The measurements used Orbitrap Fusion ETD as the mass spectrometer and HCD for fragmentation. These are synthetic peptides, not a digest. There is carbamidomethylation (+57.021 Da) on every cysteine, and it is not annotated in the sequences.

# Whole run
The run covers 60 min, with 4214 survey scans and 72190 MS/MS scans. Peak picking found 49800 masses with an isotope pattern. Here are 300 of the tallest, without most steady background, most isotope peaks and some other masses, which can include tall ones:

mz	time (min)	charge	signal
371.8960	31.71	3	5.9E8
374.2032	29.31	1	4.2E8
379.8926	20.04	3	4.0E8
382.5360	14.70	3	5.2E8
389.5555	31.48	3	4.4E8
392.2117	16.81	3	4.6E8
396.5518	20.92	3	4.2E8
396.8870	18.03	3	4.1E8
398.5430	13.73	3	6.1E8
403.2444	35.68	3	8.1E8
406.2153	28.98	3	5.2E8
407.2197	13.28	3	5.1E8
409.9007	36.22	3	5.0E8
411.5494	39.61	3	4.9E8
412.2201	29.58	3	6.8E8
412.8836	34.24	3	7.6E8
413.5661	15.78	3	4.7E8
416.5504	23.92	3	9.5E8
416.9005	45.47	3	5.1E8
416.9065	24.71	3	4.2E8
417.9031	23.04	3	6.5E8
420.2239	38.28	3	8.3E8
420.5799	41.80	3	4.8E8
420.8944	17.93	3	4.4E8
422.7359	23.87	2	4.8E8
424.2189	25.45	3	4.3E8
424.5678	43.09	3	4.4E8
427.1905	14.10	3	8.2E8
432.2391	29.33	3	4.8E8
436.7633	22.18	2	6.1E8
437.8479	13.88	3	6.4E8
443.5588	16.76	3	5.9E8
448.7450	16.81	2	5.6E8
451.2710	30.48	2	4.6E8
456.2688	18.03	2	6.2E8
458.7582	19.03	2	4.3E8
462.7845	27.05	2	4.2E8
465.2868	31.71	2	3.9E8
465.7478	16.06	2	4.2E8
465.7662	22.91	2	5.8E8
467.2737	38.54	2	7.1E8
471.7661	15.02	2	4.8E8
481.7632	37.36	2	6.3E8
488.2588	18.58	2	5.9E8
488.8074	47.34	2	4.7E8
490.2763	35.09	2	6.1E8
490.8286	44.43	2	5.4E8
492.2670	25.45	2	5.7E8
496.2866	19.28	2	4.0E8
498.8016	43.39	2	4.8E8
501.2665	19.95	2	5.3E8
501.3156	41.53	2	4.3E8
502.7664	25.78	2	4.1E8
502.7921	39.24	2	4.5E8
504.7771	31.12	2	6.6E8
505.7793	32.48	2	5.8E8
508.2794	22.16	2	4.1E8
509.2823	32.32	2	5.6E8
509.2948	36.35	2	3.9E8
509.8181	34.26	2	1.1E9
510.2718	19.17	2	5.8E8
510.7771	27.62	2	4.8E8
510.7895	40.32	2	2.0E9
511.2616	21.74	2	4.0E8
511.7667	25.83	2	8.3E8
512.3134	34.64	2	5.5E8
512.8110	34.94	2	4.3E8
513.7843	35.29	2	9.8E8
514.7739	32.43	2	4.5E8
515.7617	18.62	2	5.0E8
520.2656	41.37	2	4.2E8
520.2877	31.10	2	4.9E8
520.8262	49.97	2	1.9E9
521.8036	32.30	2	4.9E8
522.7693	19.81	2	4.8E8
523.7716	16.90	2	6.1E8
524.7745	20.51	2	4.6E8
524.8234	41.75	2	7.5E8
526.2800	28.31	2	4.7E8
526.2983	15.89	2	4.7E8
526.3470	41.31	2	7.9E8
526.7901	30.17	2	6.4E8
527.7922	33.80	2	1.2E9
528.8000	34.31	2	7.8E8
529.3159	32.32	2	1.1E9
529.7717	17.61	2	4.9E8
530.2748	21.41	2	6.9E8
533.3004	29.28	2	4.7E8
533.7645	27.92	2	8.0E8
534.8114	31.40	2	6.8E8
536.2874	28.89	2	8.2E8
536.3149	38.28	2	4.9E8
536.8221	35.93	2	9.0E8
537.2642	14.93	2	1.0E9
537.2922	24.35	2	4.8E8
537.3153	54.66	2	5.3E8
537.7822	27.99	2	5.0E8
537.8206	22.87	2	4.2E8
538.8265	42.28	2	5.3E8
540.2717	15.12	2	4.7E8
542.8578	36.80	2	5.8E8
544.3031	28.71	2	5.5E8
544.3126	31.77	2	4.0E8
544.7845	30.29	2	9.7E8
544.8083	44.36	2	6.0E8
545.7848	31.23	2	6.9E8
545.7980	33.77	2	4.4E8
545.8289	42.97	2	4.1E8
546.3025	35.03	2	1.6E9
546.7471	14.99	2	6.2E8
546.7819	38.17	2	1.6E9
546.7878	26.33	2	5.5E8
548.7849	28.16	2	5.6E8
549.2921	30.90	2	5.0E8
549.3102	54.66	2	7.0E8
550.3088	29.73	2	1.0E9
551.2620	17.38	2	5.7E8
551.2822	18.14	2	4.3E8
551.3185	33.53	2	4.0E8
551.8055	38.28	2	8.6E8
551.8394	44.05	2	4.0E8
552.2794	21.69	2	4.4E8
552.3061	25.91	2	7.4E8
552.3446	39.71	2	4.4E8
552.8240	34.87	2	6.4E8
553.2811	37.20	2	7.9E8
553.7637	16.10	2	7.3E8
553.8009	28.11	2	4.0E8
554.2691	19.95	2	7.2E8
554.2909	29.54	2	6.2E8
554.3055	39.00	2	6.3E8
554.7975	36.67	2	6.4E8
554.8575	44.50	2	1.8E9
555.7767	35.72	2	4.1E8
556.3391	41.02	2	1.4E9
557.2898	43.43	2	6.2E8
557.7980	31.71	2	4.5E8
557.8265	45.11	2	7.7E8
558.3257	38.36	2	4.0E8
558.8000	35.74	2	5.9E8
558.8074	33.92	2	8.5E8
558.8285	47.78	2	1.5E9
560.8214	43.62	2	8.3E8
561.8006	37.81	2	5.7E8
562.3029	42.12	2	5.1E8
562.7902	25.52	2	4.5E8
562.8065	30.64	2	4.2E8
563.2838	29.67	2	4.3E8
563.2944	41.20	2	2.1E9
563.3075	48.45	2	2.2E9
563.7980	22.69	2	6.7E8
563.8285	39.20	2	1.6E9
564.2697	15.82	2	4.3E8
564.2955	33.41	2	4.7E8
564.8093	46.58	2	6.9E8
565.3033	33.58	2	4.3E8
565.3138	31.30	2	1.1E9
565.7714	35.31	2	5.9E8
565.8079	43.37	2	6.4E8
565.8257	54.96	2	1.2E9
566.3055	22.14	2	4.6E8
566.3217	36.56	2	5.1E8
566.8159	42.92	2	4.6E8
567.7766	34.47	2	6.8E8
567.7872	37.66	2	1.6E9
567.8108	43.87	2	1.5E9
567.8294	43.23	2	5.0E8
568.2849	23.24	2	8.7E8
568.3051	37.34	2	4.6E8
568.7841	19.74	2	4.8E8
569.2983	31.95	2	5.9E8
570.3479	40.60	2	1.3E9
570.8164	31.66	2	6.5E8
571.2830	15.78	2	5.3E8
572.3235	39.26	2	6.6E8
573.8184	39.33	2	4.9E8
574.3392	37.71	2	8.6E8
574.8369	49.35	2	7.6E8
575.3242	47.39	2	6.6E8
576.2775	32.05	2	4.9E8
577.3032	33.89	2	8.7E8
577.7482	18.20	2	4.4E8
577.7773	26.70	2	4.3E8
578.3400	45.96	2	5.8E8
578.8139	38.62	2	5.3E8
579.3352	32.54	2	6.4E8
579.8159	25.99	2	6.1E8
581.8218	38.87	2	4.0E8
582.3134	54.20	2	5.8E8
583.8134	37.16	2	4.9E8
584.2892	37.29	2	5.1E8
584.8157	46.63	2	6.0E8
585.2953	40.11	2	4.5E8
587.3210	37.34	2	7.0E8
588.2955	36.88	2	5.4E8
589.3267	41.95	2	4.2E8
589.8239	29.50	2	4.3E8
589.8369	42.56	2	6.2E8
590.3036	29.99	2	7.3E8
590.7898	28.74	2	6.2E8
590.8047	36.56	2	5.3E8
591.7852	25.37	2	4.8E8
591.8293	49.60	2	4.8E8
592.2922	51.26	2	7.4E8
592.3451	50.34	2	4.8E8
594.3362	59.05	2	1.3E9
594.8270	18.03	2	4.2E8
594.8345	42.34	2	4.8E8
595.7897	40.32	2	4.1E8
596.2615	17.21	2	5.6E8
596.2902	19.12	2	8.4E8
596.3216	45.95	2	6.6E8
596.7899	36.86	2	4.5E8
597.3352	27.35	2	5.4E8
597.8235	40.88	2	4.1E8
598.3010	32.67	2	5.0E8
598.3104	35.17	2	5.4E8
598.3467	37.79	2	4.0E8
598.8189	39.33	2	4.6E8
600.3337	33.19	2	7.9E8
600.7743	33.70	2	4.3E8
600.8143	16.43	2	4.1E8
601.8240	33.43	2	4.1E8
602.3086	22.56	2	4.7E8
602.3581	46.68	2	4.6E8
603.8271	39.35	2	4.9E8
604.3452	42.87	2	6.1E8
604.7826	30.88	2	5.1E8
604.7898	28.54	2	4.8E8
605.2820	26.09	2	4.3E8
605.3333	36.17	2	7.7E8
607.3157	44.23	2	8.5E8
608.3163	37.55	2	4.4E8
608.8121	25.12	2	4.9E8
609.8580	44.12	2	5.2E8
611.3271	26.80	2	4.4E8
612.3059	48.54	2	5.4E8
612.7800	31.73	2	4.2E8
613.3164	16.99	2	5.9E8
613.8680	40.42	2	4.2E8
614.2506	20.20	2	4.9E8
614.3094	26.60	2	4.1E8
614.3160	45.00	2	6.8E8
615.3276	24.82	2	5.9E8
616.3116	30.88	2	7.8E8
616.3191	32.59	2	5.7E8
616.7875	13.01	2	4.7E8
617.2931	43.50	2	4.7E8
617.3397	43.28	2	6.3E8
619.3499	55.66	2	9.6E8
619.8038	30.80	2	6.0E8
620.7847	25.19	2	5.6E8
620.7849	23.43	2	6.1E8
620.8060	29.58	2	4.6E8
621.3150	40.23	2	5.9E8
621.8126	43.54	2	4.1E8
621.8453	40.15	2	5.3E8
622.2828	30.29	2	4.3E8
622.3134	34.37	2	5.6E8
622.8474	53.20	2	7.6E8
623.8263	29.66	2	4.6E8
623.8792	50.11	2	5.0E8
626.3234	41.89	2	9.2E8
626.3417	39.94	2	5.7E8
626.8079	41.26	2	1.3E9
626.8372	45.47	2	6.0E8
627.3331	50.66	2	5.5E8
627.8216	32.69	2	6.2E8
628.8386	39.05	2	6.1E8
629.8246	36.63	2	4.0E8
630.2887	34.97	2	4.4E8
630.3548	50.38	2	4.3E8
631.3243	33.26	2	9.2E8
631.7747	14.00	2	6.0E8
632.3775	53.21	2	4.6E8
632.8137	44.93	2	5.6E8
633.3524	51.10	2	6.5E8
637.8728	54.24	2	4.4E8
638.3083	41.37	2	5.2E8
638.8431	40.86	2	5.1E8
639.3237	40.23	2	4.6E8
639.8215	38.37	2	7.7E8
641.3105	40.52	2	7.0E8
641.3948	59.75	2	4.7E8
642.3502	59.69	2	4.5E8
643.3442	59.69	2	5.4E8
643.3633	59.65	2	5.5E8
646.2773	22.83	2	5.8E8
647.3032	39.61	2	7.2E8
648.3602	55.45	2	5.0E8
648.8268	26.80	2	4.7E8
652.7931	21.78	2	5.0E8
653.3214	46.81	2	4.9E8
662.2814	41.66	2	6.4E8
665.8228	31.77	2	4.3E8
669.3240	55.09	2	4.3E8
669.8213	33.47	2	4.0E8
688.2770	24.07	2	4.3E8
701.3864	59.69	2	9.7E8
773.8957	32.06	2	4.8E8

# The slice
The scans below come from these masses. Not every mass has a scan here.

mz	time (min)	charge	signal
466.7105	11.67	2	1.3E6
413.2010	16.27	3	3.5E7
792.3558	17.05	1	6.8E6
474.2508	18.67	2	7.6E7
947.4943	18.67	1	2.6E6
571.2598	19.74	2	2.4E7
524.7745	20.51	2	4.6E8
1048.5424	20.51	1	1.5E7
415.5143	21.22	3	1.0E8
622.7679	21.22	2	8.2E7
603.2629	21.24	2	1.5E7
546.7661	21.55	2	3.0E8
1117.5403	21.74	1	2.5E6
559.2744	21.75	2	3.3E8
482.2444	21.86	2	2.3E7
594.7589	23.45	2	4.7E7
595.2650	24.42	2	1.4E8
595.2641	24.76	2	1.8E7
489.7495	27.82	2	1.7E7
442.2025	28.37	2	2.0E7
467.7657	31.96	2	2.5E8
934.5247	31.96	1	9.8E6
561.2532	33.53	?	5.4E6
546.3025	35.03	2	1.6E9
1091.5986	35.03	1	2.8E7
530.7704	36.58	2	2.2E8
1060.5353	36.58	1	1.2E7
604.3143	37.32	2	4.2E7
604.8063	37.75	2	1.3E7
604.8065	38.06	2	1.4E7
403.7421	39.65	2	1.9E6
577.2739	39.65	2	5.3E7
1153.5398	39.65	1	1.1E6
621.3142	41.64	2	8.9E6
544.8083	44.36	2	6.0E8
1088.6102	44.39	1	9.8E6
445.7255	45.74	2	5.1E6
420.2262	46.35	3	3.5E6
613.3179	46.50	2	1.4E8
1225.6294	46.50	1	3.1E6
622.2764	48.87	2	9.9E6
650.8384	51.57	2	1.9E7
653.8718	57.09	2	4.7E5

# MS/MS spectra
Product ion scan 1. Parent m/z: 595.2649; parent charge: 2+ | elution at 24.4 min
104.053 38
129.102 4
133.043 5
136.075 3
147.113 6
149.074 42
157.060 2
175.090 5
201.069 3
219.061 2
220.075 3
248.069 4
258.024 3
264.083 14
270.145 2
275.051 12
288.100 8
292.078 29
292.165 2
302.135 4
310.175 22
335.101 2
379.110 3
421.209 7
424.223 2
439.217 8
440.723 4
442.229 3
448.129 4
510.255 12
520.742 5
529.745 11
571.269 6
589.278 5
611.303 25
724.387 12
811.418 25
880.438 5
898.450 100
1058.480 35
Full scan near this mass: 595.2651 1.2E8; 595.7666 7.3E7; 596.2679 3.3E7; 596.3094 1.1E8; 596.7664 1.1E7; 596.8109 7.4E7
Peptide call: MCSSLTAEYK
Certainty: confident
Marked peaks:
y1: 147.113
y2: 310.175
y3: 439.217
y4: 510.255
y5: 611.303
y6: 724.387
y7: 811.418
y8: 898.450
y9: 1058.480
y9²⁺: 529.745
b2: 292.078
b3: 379.110
y1-H2O: 129.102
y2-H2O: 292.165
y3-H2O: 421.209
y8-H2O: 880.438
y8-H2O²⁺: 440.723
y9-H2O²⁺: 520.742
b4-H2O: 448.129
a2: 264.083
int(CS-CO): 220.075
int(CS): 248.069
int(TAE): 302.135
int(CSS): 335.101
immonium M: 104.053
immonium C(cam): 133.043
immonium Y: 136.075

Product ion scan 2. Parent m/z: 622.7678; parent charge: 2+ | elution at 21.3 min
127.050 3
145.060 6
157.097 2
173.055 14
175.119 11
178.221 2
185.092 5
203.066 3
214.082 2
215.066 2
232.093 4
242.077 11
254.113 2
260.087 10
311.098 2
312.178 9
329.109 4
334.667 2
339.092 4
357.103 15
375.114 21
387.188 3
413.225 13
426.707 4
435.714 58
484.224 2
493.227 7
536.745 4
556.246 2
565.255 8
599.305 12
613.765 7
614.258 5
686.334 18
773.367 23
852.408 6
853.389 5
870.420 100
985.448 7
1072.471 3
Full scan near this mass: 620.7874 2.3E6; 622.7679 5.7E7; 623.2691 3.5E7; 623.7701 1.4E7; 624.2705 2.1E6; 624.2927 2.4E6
Peptide call: N[Deamidated]GSDPSSWTHR
Certainty: confident
Marked peaks:
y1: 175.119
y2: 312.178
y3: 413.225
y4: 599.305
y5: 686.334
y6: 773.367
y6²⁺: 387.188
y7: 870.420
y7²⁺: 435.714
y8: 985.448
y8²⁺: 493.227
y9: 1072.471
y9²⁺: 536.745
y10²⁺: 565.255
b2: 173.055
b3: 260.087
b4: 375.114
y5-H2O²⁺: 334.667
y7-H2O: 852.408
y7-NH3: 853.389
y7-H2O²⁺: 426.707
y8-H2O²⁺: 484.224
y10-H2O²⁺: 556.246
b3-H2O: 242.077
b4-H2O: 357.103
a2: 145.060
a3: 232.093
p-H2O²⁺: 613.765
p-NH3²⁺: 614.258
int(PS-CO): 157.097
int(PS): 185.092
int(SD): 203.066

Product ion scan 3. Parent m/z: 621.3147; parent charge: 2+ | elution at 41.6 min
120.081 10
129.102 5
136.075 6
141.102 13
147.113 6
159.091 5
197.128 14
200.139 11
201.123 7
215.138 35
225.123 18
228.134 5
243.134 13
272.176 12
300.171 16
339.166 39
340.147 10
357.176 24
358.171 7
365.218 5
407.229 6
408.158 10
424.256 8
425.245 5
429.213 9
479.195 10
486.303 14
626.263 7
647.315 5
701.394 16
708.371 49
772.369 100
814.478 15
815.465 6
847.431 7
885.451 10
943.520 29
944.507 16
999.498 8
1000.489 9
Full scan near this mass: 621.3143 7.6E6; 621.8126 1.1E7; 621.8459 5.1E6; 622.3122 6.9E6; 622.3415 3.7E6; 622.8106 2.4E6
Peptide call: ELNIPYM[Oxidation]AFK
Certainty: confident
Marked peaks:
y1: 147.113
y3: 365.218
y6: 772.369
y7: 885.451
y8: 999.498
b2: 243.134
b3: 357.176
y1-H2O: 129.102
y6-CH4SO: 708.371
b2-H2O: 225.123
b3-H2O: 339.166
b3-NH3: 340.147
a2: 215.138
int(LN-CO): 200.139
int(LN): 228.134
int(PYM[Oxidation]): 408.158
int(PYM[Oxidation]A): 479.195
int(PYM[Oxidation]AF): 626.263
immonium F: 120.081
immonium Y: 136.075
y8 M+1: 1000.489
Likely also present: IWELSQPLTR, 2+, precursor 621.85. Ions: b2 300.171, b3 429.213, y4 486.303, y6 701.394, y7 814.478, y8 943.520

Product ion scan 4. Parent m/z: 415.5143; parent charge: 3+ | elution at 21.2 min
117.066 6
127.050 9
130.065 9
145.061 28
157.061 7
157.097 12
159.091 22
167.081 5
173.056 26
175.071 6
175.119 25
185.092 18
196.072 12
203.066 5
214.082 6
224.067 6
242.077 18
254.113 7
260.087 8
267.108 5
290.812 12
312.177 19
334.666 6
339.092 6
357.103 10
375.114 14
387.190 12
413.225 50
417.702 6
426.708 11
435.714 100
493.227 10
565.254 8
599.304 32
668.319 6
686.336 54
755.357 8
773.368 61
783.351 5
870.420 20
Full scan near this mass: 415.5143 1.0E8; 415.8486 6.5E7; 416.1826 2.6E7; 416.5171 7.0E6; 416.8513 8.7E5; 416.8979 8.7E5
Same neutral mass as scan 2, in a different charge state and at about the same time. The peaks in common include that scan's y4, y5, y6, y6²⁺, y7, y7²⁺, y8²⁺ and y10²⁺.
Peptide call: N[Deamidated]GSDPSSWTHR
Certainty: confident
Marked peaks:
y1: 175.119
y2: 312.177
y3: 413.225
y4: 599.304
y5: 686.336
y6: 773.368
y6²⁺: 387.190
y7: 870.420
y7²⁺: 435.714
y8²⁺: 493.227
y10²⁺: 565.254
b2: 173.056
b3: 260.087
b4: 375.114
y5-H2O: 668.319
y5-H2O²⁺: 334.666
y6-H2O: 755.357
y7-H2O²⁺: 426.708
b3-H2O: 242.077
b4-H2O: 357.103
a2: 145.061
int(SS-H2O): 157.061
int(PS-CO): 157.097
int(PS-H2O): 167.081
int(SS): 175.071
int(PS): 185.092
int(SD): 203.066
immonium W: 159.091

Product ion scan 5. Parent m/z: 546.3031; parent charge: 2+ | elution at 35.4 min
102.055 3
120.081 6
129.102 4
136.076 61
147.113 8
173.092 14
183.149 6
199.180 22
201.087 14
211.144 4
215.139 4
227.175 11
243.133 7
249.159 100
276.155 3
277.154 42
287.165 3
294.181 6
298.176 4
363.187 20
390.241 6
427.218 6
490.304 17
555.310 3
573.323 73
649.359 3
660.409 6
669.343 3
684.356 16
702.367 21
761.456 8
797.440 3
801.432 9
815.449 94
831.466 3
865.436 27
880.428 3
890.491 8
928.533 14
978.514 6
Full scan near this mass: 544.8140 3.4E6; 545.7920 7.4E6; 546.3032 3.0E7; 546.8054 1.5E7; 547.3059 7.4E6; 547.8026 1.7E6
Peptide call: YLLEPISEK
Certainty: confident
Marked peaks:
y1: 147.113
y2: 276.155
y3: 363.187
y5: 573.323
y5²⁺: 287.165
y6: 702.367
y7: 815.449
y8: 928.533
b2: 277.154
b3: 390.241
y1-H2O: 129.102
y5-H2O: 555.310
y6-H2O: 684.356
y7-H2O: 797.440
a2: 249.159
int(PI-CO): 183.149
int(LL-CO): 199.180
int(PI): 211.144
int(LE-CO): 215.139
int(LL): 227.175
int(LE): 243.133
int(PIS): 298.176
int(EPIS): 427.218
immonium E: 102.055
immonium Y: 136.076

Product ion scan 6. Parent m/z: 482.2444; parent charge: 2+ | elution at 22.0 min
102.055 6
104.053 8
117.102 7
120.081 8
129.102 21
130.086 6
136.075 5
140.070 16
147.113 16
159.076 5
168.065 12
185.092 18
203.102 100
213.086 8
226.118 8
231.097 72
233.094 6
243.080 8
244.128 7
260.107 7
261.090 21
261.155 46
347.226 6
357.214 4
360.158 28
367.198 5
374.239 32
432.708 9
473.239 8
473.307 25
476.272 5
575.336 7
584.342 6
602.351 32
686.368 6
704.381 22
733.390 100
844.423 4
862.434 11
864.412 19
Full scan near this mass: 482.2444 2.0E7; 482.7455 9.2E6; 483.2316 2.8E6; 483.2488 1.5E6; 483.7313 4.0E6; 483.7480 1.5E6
Peptide call: ETMEVINK
Certainty: fairly confident
Marked peaks:
y1: 147.113
y2: 261.155
y3: 374.239
y4: 473.307
y5: 602.351
y6: 733.390
y6²⁺: 367.198
b2: 231.097
y1-H2O: 129.102
y1-NH3: 130.086
y2-NH3: 244.128
y3-NH3: 357.214
y5-H2O: 584.342
b2-H2O: 213.086
a1: 102.055
a2: 203.102
p-H2O²⁺: 473.239
int(TM): 233.094
int(ME-H2O): 243.080
int(ME): 261.090
int(MEV): 360.158
immonium M: 104.053

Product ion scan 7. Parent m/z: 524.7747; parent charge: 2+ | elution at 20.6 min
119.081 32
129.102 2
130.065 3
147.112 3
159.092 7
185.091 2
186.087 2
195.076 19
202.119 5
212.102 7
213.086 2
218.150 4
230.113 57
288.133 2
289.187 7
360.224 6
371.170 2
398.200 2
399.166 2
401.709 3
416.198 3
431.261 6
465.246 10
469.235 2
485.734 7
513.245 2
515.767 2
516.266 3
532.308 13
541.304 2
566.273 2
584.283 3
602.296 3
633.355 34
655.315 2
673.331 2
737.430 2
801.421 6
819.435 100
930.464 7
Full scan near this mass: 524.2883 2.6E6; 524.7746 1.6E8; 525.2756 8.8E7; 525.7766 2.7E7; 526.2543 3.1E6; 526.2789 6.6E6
Peptide call: TQWTTAAAAK
Certainty: confident
Marked peaks:
y1: 147.112
y2: 218.150
y3: 289.187
y4: 360.224
y5: 431.261
y6: 532.308
y7: 633.355
y8: 819.435
b2: 230.113
y1-H2O: 129.102
y8-H2O: 801.421
y8-NH3²⁺: 401.709
y9-NH3: 930.464
y9-H2O²⁺: 465.246
b2-H2O: 212.102
b2-NH3: 213.086
b3-NH3: 399.166
a2: 202.119
p-H2O²⁺: 515.767
p-NH3²⁺: 516.266
int(WT): 288.133
int(QWT): 416.198
immonium W: 159.092

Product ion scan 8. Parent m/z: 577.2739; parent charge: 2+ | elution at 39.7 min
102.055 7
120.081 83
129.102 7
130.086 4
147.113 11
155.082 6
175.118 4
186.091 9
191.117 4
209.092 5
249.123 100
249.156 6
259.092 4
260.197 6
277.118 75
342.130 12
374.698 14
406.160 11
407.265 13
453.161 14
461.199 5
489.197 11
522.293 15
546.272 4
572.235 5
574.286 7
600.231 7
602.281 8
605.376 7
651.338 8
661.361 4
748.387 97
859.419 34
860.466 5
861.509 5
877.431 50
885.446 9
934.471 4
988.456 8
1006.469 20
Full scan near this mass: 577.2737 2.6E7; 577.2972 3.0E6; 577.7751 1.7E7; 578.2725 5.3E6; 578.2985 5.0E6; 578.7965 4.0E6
Peptide call: FEEPEDFLK
Certainty: confident
Marked peaks:
y1: 147.113
y2: 260.197
y3: 407.265
y4: 522.293
y5: 651.338
y6: 748.387
y6²⁺: 374.698
y7: 877.431
y8: 1006.469
b2: 277.118
b3: 406.160
y1-H2O: 129.102
y1-NH3: 130.086
y7-H2O: 859.419
y8-H2O: 988.456
a2: 249.123
int(EE): 259.092
int(PED): 342.130
int(PEDF): 489.197
int(PEDFL): 602.281
immonium E: 102.055
immonium F: 120.081

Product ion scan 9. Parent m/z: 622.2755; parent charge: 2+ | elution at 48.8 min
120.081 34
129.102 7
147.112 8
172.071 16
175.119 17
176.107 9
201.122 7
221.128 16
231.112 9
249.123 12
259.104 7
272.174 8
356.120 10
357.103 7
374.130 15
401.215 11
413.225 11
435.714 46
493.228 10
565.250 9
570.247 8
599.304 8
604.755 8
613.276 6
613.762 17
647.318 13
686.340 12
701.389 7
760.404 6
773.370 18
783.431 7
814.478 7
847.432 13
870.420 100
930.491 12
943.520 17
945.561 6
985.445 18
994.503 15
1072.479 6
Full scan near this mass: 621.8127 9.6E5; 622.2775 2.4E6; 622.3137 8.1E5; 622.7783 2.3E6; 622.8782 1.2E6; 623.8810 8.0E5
Relative to scan 2, this peptide measures about 0.98 Da lighter. Recurring here: that scan's y5, y6, y7, y7²⁺, y8, y8²⁺, y9 and y10²⁺. Shifted by that mass: scan 2's b2 to 172.071, b3 to 259.104, b4 to 374.130.
Peptide call: NGSDPSSWTHR
Certainty: confident
Marked peaks:
y1: 175.119
y3: 413.225
y4: 599.304
y5: 686.340
y6: 773.370
y7: 870.420
y7²⁺: 435.714
y8: 985.445
y8²⁺: 493.228
y9: 1072.479
y10²⁺: 565.250
b2: 172.071
b3: 259.104
b4: 374.130
b4-H2O: 356.120
b4-NH3: 357.103
a3: 231.112
p-H2O²⁺: 613.276
p-NH3²⁺: 613.762

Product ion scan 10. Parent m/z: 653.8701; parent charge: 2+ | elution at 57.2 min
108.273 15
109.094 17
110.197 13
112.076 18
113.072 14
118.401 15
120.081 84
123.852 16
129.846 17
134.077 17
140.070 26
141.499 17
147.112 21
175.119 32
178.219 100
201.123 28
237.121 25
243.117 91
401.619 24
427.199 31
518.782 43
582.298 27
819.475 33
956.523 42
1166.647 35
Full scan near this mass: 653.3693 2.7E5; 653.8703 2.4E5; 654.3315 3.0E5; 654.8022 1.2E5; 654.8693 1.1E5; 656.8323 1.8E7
Peptide call: unidentified

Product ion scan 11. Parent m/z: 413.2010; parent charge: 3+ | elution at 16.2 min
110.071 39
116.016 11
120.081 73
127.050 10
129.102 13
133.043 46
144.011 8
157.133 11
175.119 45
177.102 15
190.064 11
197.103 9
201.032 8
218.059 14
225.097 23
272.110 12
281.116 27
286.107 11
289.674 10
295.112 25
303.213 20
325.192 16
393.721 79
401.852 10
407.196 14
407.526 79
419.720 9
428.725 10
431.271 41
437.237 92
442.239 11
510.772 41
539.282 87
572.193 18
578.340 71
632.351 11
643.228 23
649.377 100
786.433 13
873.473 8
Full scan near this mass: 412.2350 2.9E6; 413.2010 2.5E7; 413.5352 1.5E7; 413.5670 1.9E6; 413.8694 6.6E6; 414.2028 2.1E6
Peptide call: CGFSHAFQKR
Certainty: confident
Marked peaks:
y1: 175.119
y2: 303.213
y3: 431.271
y4: 578.340
y4²⁺: 289.674
y5: 649.377
y5²⁺: 325.192
y6: 786.433
y6²⁺: 393.721
y7: 873.473
y7²⁺: 437.237
y8²⁺: 510.772
y9²⁺: 539.282
b2: 218.059
b5²⁺: 295.112
y5-NH3: 632.351
y7-NH3²⁺: 428.725
b5-H2O²⁺: 286.107
a1: 133.043
a2: 190.064
p-H2O³⁺: 407.196
p-NH3³⁺: 407.526
int(SH-CO): 197.103
int(SH): 225.097
immonium H: 110.071
immonium F: 120.081

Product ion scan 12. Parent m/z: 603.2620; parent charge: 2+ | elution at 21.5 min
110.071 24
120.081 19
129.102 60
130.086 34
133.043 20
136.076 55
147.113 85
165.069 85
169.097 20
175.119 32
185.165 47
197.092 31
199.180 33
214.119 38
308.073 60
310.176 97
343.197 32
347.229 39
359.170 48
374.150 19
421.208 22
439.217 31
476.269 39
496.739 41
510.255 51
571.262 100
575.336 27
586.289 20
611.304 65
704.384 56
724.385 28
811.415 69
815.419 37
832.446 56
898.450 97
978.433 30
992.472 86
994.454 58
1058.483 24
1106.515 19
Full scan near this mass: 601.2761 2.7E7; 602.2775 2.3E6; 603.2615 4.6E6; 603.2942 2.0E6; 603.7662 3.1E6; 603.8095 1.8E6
Relative to scan 1, the neutral mass is about 15.99 Da heavier. Shared peaks include scan 1's y2, y3, y4, y5, y6, y7, y8 and y9. Moved by the same mass: scan 1's b2 to 308.073.
Peptide call: M[Oxidation]CSSLTAEYK
Certainty: confident
Marked peaks:
y1: 147.113
y2: 310.176
y3: 439.217
y4: 510.255
y5: 611.304
y6: 724.385
y7: 811.415
y8: 898.450
y9: 1058.483
b2: 308.073
y1-H2O: 129.102
y1-NH3: 130.086
y3-H2O: 421.208
p-CH4SO²⁺: 571.262
immonium C(cam): 133.043
immonium Y: 136.076
Likely also present: VNCQEVESLK, 2+, precursor 603.30. Ions: b2 214.119, y3 347.229, b3 374.150, y4 476.269, y5 575.336, y6 704.384, y7 832.446, y8 992.472, y9 1106.515

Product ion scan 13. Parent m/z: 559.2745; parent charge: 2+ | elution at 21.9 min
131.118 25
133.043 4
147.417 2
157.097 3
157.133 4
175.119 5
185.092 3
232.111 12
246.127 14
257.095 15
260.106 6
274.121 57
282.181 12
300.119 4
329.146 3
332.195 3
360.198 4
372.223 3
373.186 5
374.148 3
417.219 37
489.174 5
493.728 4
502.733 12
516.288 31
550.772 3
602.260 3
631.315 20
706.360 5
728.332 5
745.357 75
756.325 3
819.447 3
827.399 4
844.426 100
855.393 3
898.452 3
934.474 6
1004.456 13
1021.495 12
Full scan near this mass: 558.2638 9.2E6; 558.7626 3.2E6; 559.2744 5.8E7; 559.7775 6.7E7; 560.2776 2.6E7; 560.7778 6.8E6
Peptide call: LCVNDVGGQR
Certainty: confident
Marked peaks:
y1: 175.119
y3: 360.198
y4: 417.219
y5: 516.288
y6: 631.315
y7: 745.357
y8: 844.426
y9: 1004.456
y9²⁺: 502.733
b2: 274.121
b3: 373.186
b5: 602.260
y7-NH3: 728.332
y8-NH3: 827.399
y9-H2O²⁺: 493.728
a2: 246.127
int(VG): 157.097
int(CV-CO): 232.111
int(CV): 260.106
int(VND): 329.146
int(CVN): 374.148
int(CVND): 489.174
immonium C(cam): 133.043

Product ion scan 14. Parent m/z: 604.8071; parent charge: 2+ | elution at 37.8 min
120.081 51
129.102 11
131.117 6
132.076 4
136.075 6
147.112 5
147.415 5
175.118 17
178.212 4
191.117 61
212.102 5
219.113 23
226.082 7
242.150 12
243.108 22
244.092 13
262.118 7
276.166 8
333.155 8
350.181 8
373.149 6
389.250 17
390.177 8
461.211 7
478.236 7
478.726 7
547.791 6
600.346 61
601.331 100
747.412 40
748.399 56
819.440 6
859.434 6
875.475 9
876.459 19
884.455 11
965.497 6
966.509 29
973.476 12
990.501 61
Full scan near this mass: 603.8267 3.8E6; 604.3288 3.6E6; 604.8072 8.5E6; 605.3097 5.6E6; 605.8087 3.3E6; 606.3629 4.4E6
Peptide call: AFNQFPN[Deamidated]LTR
Certainty: fairly confident
Marked peaks:
y1: 175.118
y2: 276.166
y3: 389.250
y5: 601.331
y6: 748.399
y7: 876.459
y8: 990.501
b2: 219.113
b3: 333.155
b4: 461.211
y7-NH3: 859.434
y8-NH3: 973.476
a2: 191.117
int(NQ): 243.108
int(FN): 262.118
int(FNQ): 390.177
immonium F: 120.081

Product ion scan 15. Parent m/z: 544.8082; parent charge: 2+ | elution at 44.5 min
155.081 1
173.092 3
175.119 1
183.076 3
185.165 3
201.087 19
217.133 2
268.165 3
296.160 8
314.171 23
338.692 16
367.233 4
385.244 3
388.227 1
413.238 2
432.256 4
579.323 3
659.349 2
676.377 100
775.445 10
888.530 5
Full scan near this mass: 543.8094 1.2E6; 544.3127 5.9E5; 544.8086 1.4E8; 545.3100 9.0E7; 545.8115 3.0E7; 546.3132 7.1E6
Peptide call: EALVPFSLGR
Certainty: confident
Marked peaks:
y1: 175.119
y4: 432.256
y5: 579.323
y6: 676.377
y6²⁺: 338.692
y7: 775.445
y7²⁺: 388.227
y8: 888.530
b2: 201.087
b3: 314.171
b4: 413.238
y6-NH3: 659.349
b2-H2O: 183.076
b3-H2O: 296.160
a2: 173.092
a4: 385.244

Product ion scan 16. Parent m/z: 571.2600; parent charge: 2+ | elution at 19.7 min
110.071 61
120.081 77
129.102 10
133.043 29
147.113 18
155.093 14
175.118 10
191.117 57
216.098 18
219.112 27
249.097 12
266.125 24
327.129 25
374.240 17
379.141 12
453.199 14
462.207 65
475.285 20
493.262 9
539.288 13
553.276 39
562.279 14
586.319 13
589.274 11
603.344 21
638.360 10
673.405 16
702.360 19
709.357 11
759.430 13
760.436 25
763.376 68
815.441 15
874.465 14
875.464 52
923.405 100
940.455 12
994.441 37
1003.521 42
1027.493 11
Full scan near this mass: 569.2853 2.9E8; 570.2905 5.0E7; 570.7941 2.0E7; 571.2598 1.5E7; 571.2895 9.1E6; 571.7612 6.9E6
Peptide call: FACCQTGGLK
Certainty: confident
Marked peaks:
y1: 147.113
y4: 374.240
y5: 475.285
y6: 603.344
y7: 763.376
y8: 923.405
y8²⁺: 462.207
y9: 994.441
b2: 219.112
b3: 379.141
y1-H2O: 129.102
y6-NH3: 586.319
y8-H2O²⁺: 453.199
a2: 191.117
int(TGG): 216.098
immonium F: 120.081
immonium C(cam): 133.043

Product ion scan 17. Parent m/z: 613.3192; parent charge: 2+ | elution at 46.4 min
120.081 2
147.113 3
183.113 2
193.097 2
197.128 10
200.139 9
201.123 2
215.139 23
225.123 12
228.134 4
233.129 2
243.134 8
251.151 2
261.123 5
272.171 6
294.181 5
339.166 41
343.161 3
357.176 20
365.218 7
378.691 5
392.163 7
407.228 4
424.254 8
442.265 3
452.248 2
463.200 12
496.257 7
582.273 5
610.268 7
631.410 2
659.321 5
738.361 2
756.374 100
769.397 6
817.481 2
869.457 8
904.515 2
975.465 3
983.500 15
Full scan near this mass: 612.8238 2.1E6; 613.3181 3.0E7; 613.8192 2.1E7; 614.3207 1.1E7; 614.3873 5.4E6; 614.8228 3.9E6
Compared with scan 3, the neutral mass is about 15.99 Da lighter. The peaks in common include that scan's b2, b3, y1 and y3. Shifted by that mass: that scan's y6 to 756.374, y7 to 869.457, y8 to 983.500.
Peptide call: ELNIPYMAFK
Certainty: confident
Marked peaks:
y1: 147.113
y2: 294.181
y3: 365.218
y4: 496.257
y5: 659.321
y6: 756.374
y6²⁺: 378.691
y7: 869.457
y8: 983.500
b2: 243.134
b3: 357.176
b2-H2O: 225.123
b3-H2O: 339.166
b4-H2O: 452.248
a2: 215.139
int(LN-CO): 200.139
int(LN): 228.134
int(PY-CO): 233.129
int(PY): 261.123
int(PYM): 392.163
int(PYMA): 463.200
int(PYMAF): 610.268
immonium F: 120.081

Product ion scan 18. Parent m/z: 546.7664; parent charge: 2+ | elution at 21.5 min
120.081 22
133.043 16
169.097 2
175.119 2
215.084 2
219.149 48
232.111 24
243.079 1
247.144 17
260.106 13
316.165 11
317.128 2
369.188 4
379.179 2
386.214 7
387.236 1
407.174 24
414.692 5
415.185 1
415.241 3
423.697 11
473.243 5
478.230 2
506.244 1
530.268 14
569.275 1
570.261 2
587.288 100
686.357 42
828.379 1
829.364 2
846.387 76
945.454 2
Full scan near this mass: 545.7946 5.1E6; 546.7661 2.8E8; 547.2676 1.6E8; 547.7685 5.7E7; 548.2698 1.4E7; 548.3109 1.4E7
Peptide call: FVCVGGSPNR
Certainty: confident
Marked peaks:
y1: 175.119
y3: 386.214
y4: 473.243
y5: 530.268
y6: 587.288
y7: 686.357
y8: 846.387
y8²⁺: 423.697
y9: 945.454
b2: 247.144
b3: 407.174
b4: 506.244
y3-NH3: 369.188
y6-H2O: 569.275
y6-NH3: 570.261
y8-H2O: 828.379
y8-NH3: 829.364
y8-H2O²⁺: 414.692
y8-NH3²⁺: 415.185
a2: 219.149
a3: 379.179
int(VC-CO): 232.111
int(VC): 260.106
int(CVG): 317.128
immonium F: 120.081
immonium C(cam): 133.043

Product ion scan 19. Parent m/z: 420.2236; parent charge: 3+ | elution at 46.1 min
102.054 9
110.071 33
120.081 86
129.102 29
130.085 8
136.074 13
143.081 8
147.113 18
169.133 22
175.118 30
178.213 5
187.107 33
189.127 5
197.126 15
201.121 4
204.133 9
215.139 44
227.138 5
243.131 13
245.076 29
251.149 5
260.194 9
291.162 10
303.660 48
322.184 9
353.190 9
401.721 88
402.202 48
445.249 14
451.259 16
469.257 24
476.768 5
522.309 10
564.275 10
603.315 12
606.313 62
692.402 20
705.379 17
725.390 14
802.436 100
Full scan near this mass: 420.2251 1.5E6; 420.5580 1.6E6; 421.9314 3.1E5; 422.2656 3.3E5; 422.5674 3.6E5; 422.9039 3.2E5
Peptide call: LEDVPVHFFR
Certainty: confident
Marked peaks:
y1: 175.118
y2: 322.184
y3: 469.257
y4: 606.313
y4²⁺: 303.660
y5: 705.379
y5²⁺: 353.190
y6: 802.436
y6²⁺: 401.721
y7²⁺: 451.259
b2: 243.131
y9-H2O²⁺: 564.275
a2: 215.139
int(VP-CO): 169.133
int(VP): 197.126
int(ED): 245.076
immonium E: 102.054
immonium H: 110.071
immonium F: 120.081

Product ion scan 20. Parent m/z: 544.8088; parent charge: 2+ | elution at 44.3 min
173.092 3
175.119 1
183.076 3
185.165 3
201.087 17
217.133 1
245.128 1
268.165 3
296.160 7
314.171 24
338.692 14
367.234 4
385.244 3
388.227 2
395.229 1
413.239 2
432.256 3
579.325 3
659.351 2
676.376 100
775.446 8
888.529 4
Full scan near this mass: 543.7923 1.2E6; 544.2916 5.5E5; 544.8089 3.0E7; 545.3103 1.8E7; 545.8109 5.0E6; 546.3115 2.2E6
Same precursor as scan 15 and at about the same time. Recurring here: scan 15's y1, y4, y5, y6, y6²⁺, y7, y7²⁺ and y8.
Peptide call: EALVPFSLGR
Certainty: confident
Marked peaks:
y1: 175.119
y4: 432.256
y5: 579.325
y6: 676.376
y6²⁺: 338.692
y7: 775.446
y7²⁺: 388.227
y8: 888.529
b2: 201.087
b3: 314.171
b4: 413.239
y6-NH3: 659.351
b2-H2O: 183.076
b3-H2O: 296.160
b4-H2O: 395.229
a2: 173.092
a4: 385.244
int(PF-CO): 217.133
int(PF): 245.128

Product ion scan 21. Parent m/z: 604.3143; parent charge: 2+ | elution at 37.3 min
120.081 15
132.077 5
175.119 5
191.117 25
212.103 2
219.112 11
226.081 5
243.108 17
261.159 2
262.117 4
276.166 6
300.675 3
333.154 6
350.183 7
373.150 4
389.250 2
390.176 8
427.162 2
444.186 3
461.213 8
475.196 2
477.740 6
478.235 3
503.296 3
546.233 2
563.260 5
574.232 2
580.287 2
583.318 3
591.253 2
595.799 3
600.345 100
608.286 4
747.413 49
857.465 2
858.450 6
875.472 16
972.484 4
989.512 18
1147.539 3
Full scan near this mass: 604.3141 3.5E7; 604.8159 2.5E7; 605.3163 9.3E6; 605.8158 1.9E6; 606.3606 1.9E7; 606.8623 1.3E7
Compared with scan 14, this peptide measures about 0.99 Da lighter. The peaks in common include that scan's b2, b3, b4, y1, y2 and y3. Moved by the same mass: scan 14's y5 to 600.345, y6 to 747.413, y7 to 875.472, y8 to 989.512.
Peptide call: AFNQFPNLTR
Certainty: confident
Marked peaks:
y1: 175.119
y2: 276.166
y3: 389.250
y4: 503.296
y5: 600.345
y5²⁺: 300.675
y6: 747.413
y7: 875.472
y8: 989.512
b2: 219.112
b3: 333.154
b4: 461.213
b5: 608.286
y5-NH3: 583.318
y7-H2O: 857.465
y7-NH3: 858.450
y8-NH3: 972.484
b4-NH3: 444.186
b5-NH3: 591.253
a2: 191.117
a5: 580.287
p-NH3²⁺: 595.799
int(PN): 212.103
int(NQ): 243.108
int(FN): 262.117
int(FNQ): 390.176
immonium F: 120.081

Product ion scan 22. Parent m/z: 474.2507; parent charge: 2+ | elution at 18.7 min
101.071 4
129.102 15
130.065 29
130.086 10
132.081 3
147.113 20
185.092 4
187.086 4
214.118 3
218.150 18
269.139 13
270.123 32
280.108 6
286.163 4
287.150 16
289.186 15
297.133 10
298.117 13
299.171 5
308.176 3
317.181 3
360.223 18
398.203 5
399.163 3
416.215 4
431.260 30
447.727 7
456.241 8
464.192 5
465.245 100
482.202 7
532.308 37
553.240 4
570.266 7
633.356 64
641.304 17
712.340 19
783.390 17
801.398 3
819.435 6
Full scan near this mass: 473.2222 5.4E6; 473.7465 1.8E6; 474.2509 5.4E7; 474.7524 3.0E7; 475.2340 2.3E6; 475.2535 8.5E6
Compared with scan 7, the neutral mass is about 101.05 Da lighter. Recurring here: scan 7's y1, y2, y3, y4, y5, y6, y7 and y8.
Peptide call: QWTTAAAAK
Certainty: confident
Marked peaks:
y1: 147.113
y2: 218.150
y3: 289.186
y4: 360.223
y5: 431.260
y6: 532.308
y7: 633.356
y7²⁺: 317.181
y8: 819.435
y1-H2O: 129.102
y1-NH3: 130.086
y7-H2O²⁺: 308.176
b2-H2O: 297.133
b2-NH3: 298.117
b3-NH3: 399.163
b5-H2O: 570.266
b6-H2O: 641.304
b7-H2O: 712.340
a1: 101.071
a2: 287.150
p-H2O²⁺: 465.245
int(AAA): 214.118

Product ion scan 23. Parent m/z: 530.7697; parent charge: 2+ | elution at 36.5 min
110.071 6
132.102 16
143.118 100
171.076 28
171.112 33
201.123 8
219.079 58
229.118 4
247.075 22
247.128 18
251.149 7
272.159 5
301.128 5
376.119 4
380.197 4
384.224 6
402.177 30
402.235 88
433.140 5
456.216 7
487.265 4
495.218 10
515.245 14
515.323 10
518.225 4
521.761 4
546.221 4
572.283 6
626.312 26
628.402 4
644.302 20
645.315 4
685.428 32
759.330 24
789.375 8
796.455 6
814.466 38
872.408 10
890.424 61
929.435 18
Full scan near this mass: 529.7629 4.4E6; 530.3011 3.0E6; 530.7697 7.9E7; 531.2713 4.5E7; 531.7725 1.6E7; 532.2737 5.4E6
Peptide call: AVTYHLEDL
Certainty: confident
Marked peaks:
y1: 132.102
y2: 247.128
y5: 626.312
y6: 789.375
y7: 890.424
b2: 171.112
b3: 272.159
b5: 572.283
b8: 929.435
y2-H2O: 229.118
y7-H2O: 872.408
b8-H2O²⁺: 456.216
a2: 143.118
p-H2O²⁺: 521.761
int(VT): 201.123
int(HL): 251.149
int(YH): 301.128
int(HLE): 380.197
int(TYH): 402.177
int(HLED): 495.218
immonium H: 110.071

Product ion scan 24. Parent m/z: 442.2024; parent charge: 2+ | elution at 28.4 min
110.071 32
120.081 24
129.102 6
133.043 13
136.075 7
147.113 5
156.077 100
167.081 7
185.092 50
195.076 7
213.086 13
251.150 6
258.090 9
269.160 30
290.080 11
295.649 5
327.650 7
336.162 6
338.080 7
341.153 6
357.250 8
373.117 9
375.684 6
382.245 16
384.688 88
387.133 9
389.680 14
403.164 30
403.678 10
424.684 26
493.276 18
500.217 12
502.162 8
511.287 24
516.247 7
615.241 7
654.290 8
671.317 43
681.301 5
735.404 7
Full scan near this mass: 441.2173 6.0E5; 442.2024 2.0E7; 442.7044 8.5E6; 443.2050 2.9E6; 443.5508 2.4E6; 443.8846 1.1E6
Peptide call: DPCELLH
Certainty: confident
Marked peaks:
y1: 156.077
y2: 269.160
y3: 382.245
y4: 511.287
y5: 671.317
y5²⁺: 336.162
y6²⁺: 384.688
b2: 213.086
b3: 373.117
b4: 502.162
b5: 615.241
y2-H2O: 251.150
y4-H2O: 493.276
y6-H2O²⁺: 375.684
b2-H2O: 195.076
a2: 185.092
int(PC): 258.090
int(CE): 290.080
int(PCE): 387.133
int(CEL): 403.164
int(PCEL): 500.217
int(CELL): 516.247
immonium H: 110.071
immonium C(cam): 133.043

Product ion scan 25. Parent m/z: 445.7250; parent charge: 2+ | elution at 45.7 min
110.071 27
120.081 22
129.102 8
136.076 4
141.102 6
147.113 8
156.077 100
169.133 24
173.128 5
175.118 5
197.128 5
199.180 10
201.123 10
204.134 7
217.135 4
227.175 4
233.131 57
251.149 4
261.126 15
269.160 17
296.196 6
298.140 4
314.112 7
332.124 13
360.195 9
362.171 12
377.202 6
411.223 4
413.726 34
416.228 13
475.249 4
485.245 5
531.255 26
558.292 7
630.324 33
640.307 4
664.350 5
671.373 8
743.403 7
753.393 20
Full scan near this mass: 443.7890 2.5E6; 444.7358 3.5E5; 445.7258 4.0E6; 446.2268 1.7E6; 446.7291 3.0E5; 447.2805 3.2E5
Peptide call: M[Oxidation]LVDFLH
Certainty: confident
Marked peaks:
y1: 156.077
y2: 269.160
y3: 416.228
y4: 531.255
y5: 630.324
y6: 743.403
b2: 261.126
b3: 360.195
y2-H2O: 251.149
b2-CH4SO: 197.128
b3-CH4SO: 296.196
b4-CH4SO: 411.223
b5-CH4SO: 558.292
b6-CH4SO: 671.373
a2: 233.131
p-CH4SO²⁺: 413.726
int(VDF): 362.171
int(LVDF): 475.249
immonium H: 110.071
immonium F: 120.081

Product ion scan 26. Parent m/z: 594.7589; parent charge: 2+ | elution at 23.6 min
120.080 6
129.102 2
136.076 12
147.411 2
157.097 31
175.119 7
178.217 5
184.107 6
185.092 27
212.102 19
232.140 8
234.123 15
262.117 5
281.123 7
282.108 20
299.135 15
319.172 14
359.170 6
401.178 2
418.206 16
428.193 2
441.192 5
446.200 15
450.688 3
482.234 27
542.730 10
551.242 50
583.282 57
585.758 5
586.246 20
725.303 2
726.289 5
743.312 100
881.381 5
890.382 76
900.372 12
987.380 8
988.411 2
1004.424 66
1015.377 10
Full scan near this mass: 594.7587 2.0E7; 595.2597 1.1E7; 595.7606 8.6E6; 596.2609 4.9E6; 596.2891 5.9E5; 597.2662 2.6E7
Peptide call: SPNFCTYSGR
Certainty: confident
Marked peaks:
y1: 175.119
y2: 232.140
y3: 319.172
y4: 482.234
y5: 583.282
y6: 743.312
y7: 890.382
y8: 1004.424
y9²⁺: 551.242
b2: 185.092
b3: 299.135
b4: 446.200
y6-H2O: 725.303
y6-NH3: 726.289
y9-NH3²⁺: 542.730
b3-H2O: 281.123
b3-NH3: 282.108
b4-H2O: 428.193
a2: 157.097
a4: 418.206
p-H2O²⁺: 585.758
p-NH3²⁺: 586.246
int(PN-CO): 184.107
int(PN): 212.102
int(NF-CO): 234.123
int(NF): 262.117
int(PNF): 359.170
immonium F: 120.080
immonium Y: 136.076

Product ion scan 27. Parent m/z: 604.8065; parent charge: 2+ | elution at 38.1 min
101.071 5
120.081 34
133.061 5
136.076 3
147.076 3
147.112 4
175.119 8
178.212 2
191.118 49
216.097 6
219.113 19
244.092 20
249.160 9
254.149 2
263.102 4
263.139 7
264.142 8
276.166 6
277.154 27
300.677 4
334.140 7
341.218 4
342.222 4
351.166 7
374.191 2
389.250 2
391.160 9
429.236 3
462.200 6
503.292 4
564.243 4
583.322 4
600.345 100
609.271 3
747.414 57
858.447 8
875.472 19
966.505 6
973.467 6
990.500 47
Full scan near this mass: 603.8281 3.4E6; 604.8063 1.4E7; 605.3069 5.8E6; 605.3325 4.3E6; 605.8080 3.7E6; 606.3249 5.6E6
Same precursor as scan 14 and at about the same time. A modification may sit on another residue here, which would move the fragments between the two sites. Recurring here: scan 14's b2, y1, y2, y3 and y8.
Peptide call: AFN[Deamidated]QFPNLTR
Certainty: confident
Marked peaks:
y1: 175.119
y2: 276.166
y3: 389.250
y4: 503.292
y5: 600.345
y5²⁺: 300.677
y6: 747.414
y7: 875.472
y8: 990.500
b2: 219.113
b3: 334.140
b4: 462.200
b5: 609.271
y5-NH3: 583.322
y7-NH3: 858.447
y7-H2O²⁺: 429.236
y8-NH3: 973.467
a2: 191.118
int(N[Deamidated]Q-CO): 216.097
int(N[Deamidated]Q): 244.092
int(FN[Deamidated]): 263.102
int(FN[Deamidated]Q): 391.160
immonium Q: 101.071
immonium F: 120.081

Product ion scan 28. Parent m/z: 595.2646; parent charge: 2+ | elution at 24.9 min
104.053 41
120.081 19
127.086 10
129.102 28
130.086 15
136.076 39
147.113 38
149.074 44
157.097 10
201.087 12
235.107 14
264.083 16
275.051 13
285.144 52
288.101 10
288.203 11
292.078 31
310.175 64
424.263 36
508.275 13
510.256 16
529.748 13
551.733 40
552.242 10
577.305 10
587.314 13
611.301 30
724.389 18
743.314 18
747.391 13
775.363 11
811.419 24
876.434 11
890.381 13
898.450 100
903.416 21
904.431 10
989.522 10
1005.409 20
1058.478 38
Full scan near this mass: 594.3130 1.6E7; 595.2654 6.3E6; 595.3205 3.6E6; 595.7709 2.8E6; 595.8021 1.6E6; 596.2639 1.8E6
Same precursor as scan 1 and at about the same time. Recurring here: that scan's y2, y4, y5, y6, y7, y8, y9 and y9²⁺.
Peptide call: MCSSLTAEYK
Certainty: confident
Marked peaks:
y1: 147.113
y2: 310.175
y4: 510.256
y5: 611.301
y6: 724.389
y7: 811.419
y8: 898.450
y9: 1058.478
y9²⁺: 529.748
b2: 292.078
y1-H2O: 129.102
y1-NH3: 130.086
a2: 264.083
int(AE): 201.087
immonium M: 104.053
immonium Y: 136.076

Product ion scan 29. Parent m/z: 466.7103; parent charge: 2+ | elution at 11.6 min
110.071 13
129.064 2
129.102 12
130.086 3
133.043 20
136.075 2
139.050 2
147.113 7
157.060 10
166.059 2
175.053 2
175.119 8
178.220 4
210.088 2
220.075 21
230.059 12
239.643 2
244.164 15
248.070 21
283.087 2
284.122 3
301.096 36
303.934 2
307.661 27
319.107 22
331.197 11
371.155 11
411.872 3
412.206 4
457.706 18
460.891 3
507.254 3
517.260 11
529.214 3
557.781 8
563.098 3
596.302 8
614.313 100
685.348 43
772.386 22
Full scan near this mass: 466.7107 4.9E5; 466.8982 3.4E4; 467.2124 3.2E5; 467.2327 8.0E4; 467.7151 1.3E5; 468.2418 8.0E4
Peptide call: CSAPGESPK
Certainty: confident
Marked peaks:
y1: 147.113
y2: 244.164
y3: 331.197
y5: 517.260
y6: 614.313
y6²⁺: 307.661
y7: 685.348
y8: 772.386
b2: 248.070
b3: 319.107
y1-H2O: 129.102
y1-NH3: 130.086
y6-H2O: 596.302
b2-H2O: 230.059
b3-H2O: 301.096
a1: 133.043
a2: 220.075
p-H2O²⁺: 457.706
int(PGE): 284.122
int(PGES): 371.155

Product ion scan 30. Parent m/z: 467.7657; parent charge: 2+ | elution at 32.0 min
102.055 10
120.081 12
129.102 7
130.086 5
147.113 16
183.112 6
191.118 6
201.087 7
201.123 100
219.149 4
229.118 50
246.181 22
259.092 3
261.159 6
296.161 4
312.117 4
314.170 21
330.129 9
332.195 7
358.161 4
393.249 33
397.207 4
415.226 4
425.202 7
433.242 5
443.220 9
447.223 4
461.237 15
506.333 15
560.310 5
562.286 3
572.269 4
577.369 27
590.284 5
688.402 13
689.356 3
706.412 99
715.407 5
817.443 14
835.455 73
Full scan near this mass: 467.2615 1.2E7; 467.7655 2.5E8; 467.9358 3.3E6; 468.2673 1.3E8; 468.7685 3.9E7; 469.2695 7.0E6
Peptide call: VEEALFVK
Certainty: confident
Marked peaks:
y1: 147.113
y2: 246.181
y3: 393.249
y4: 506.333
y5: 577.369
y6: 706.412
y7: 835.455
b2: 229.118
b3: 358.161
b6: 689.356
y1-H2O: 129.102
y1-NH3: 130.086
y6-H2O: 688.402
y7-H2O: 817.443
a2: 201.123
int(EA): 201.087
int(EE): 259.092
int(LF): 261.159
int(EAL-H2O): 296.161
int(EEA-H2O): 312.117
int(EAL): 314.170
int(EEA): 330.129
int(ALF): 332.195
int(EEAL): 443.220
int(EALF): 461.237
immonium E: 102.055
immonium F: 120.081

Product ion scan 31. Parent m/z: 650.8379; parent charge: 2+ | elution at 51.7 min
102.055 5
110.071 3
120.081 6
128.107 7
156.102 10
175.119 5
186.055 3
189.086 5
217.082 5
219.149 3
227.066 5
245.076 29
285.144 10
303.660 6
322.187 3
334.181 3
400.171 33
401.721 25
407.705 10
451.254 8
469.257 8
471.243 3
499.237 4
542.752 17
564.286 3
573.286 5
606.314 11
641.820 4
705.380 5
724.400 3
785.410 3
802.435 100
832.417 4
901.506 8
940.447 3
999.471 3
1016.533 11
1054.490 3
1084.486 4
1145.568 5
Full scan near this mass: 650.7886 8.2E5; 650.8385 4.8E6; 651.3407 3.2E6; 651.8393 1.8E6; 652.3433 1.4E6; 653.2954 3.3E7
Relative to scan 19, the neutral mass is about 42.01 Da heavier. The peaks in common include scan 19's y1, y2, y3, y4, y5, y6, y6²⁺ and y7²⁺. Moved by the same mass: that scan's b2 to 285.144.
Peptide call: [Acetyl]-LEDVPVHFFR
Certainty: fairly confident
Marked peaks:
y1: 175.119
y2: 322.187
y3: 469.257
y4: 606.314
y5: 705.380
y6: 802.435
y6²⁺: 401.721
y7: 901.506
y7²⁺: 451.254
y8: 1016.533
y9: 1145.568
y9²⁺: 573.286
b1: 156.102
b2: 285.144
b3: 400.171
b4: 499.237
b7: 832.417
y6-NH3: 785.410
y9-H2O²⁺: 564.286
b7-H2O²⁺: 407.705
a1: 128.107
a4: 471.243
int(ED-CO): 217.082
int(ED-H2O): 227.066
int(ED): 245.076
int(PVH): 334.181
immonium E: 102.055
immonium H: 110.071
immonium F: 120.081

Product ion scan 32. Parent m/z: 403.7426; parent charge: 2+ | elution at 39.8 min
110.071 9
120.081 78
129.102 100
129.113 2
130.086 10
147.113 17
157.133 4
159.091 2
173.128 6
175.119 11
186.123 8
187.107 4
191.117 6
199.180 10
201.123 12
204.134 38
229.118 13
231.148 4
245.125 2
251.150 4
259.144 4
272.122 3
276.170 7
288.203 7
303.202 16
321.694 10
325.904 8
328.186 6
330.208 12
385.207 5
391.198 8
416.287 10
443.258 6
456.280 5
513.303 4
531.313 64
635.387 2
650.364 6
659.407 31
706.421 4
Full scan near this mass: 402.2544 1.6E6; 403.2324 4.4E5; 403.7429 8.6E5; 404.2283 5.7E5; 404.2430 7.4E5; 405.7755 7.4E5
Peptide call: FKDLVGK
Certainty: confident
Marked peaks:
y1: 147.113
y2: 204.134
y3: 303.202
y4: 416.287
y5: 531.313
y6: 659.407
y6²⁺: 330.208
b2: 276.170
b3: 391.198
y1-H2O: 129.102
y1-NH3: 130.086
y2-H2O: 186.123
y2-NH3: 187.107
y5-H2O: 513.303
b2-NH3: 259.144
int(DL-CO): 201.123
int(DL): 229.118
int(DLV): 328.186
int(DLVG): 385.207
int(KDLV): 456.280
immonium F: 120.081

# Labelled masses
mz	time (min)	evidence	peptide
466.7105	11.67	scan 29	CSAPGESPK
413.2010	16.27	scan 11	CGFSHAFQKR
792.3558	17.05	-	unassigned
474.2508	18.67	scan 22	QWTTAAAAK
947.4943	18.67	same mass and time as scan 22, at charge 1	QWTTAAAAK
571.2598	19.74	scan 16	FACCQTGGLK
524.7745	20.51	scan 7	TQWTTAAAAK
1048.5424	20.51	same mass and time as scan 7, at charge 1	TQWTTAAAAK
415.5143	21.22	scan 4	N[Deamidated]GSDPSSWTHR
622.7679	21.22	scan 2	N[Deamidated]GSDPSSWTHR
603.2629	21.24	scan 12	M[Oxidation]CSSLTAEYK
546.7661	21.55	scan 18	FVCVGGSPNR
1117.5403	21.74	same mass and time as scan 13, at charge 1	LCVNDVGGQR
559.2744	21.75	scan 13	LCVNDVGGQR
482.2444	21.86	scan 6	ETMEVINK
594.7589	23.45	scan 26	SPNFCTYSGR
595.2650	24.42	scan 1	MCSSLTAEYK
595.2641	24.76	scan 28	MCSSLTAEYK
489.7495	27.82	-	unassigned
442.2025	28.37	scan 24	DPCELLH
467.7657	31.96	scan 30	VEEALFVK
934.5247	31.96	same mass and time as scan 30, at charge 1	VEEALFVK
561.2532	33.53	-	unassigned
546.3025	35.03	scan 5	YLLEPISEK
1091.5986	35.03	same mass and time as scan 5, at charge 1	YLLEPISEK
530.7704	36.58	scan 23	AVTYHLEDL
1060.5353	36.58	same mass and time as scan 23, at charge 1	AVTYHLEDL
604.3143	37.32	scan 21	AFNQFPNLTR
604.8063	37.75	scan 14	AFNQFPN[Deamidated]LTR
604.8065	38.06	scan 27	AFN[Deamidated]QFPNLTR
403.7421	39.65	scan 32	FKDLVGK
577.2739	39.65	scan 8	FEEPEDFLK
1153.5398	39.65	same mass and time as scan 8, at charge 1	FEEPEDFLK
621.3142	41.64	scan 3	ELNIPYM[Oxidation]AFK
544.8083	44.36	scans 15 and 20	EALVPFSLGR
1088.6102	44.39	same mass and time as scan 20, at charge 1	EALVPFSLGR
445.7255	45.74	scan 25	M[Oxidation]LVDFLH
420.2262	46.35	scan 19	LEDVPVHFFR
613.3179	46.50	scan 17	ELNIPYMAFK
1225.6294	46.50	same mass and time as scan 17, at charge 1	ELNIPYMAFK
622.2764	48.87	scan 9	NGSDPSSWTHR
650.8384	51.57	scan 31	[Acetyl]-LEDVPVHFFR
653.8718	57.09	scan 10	unassigned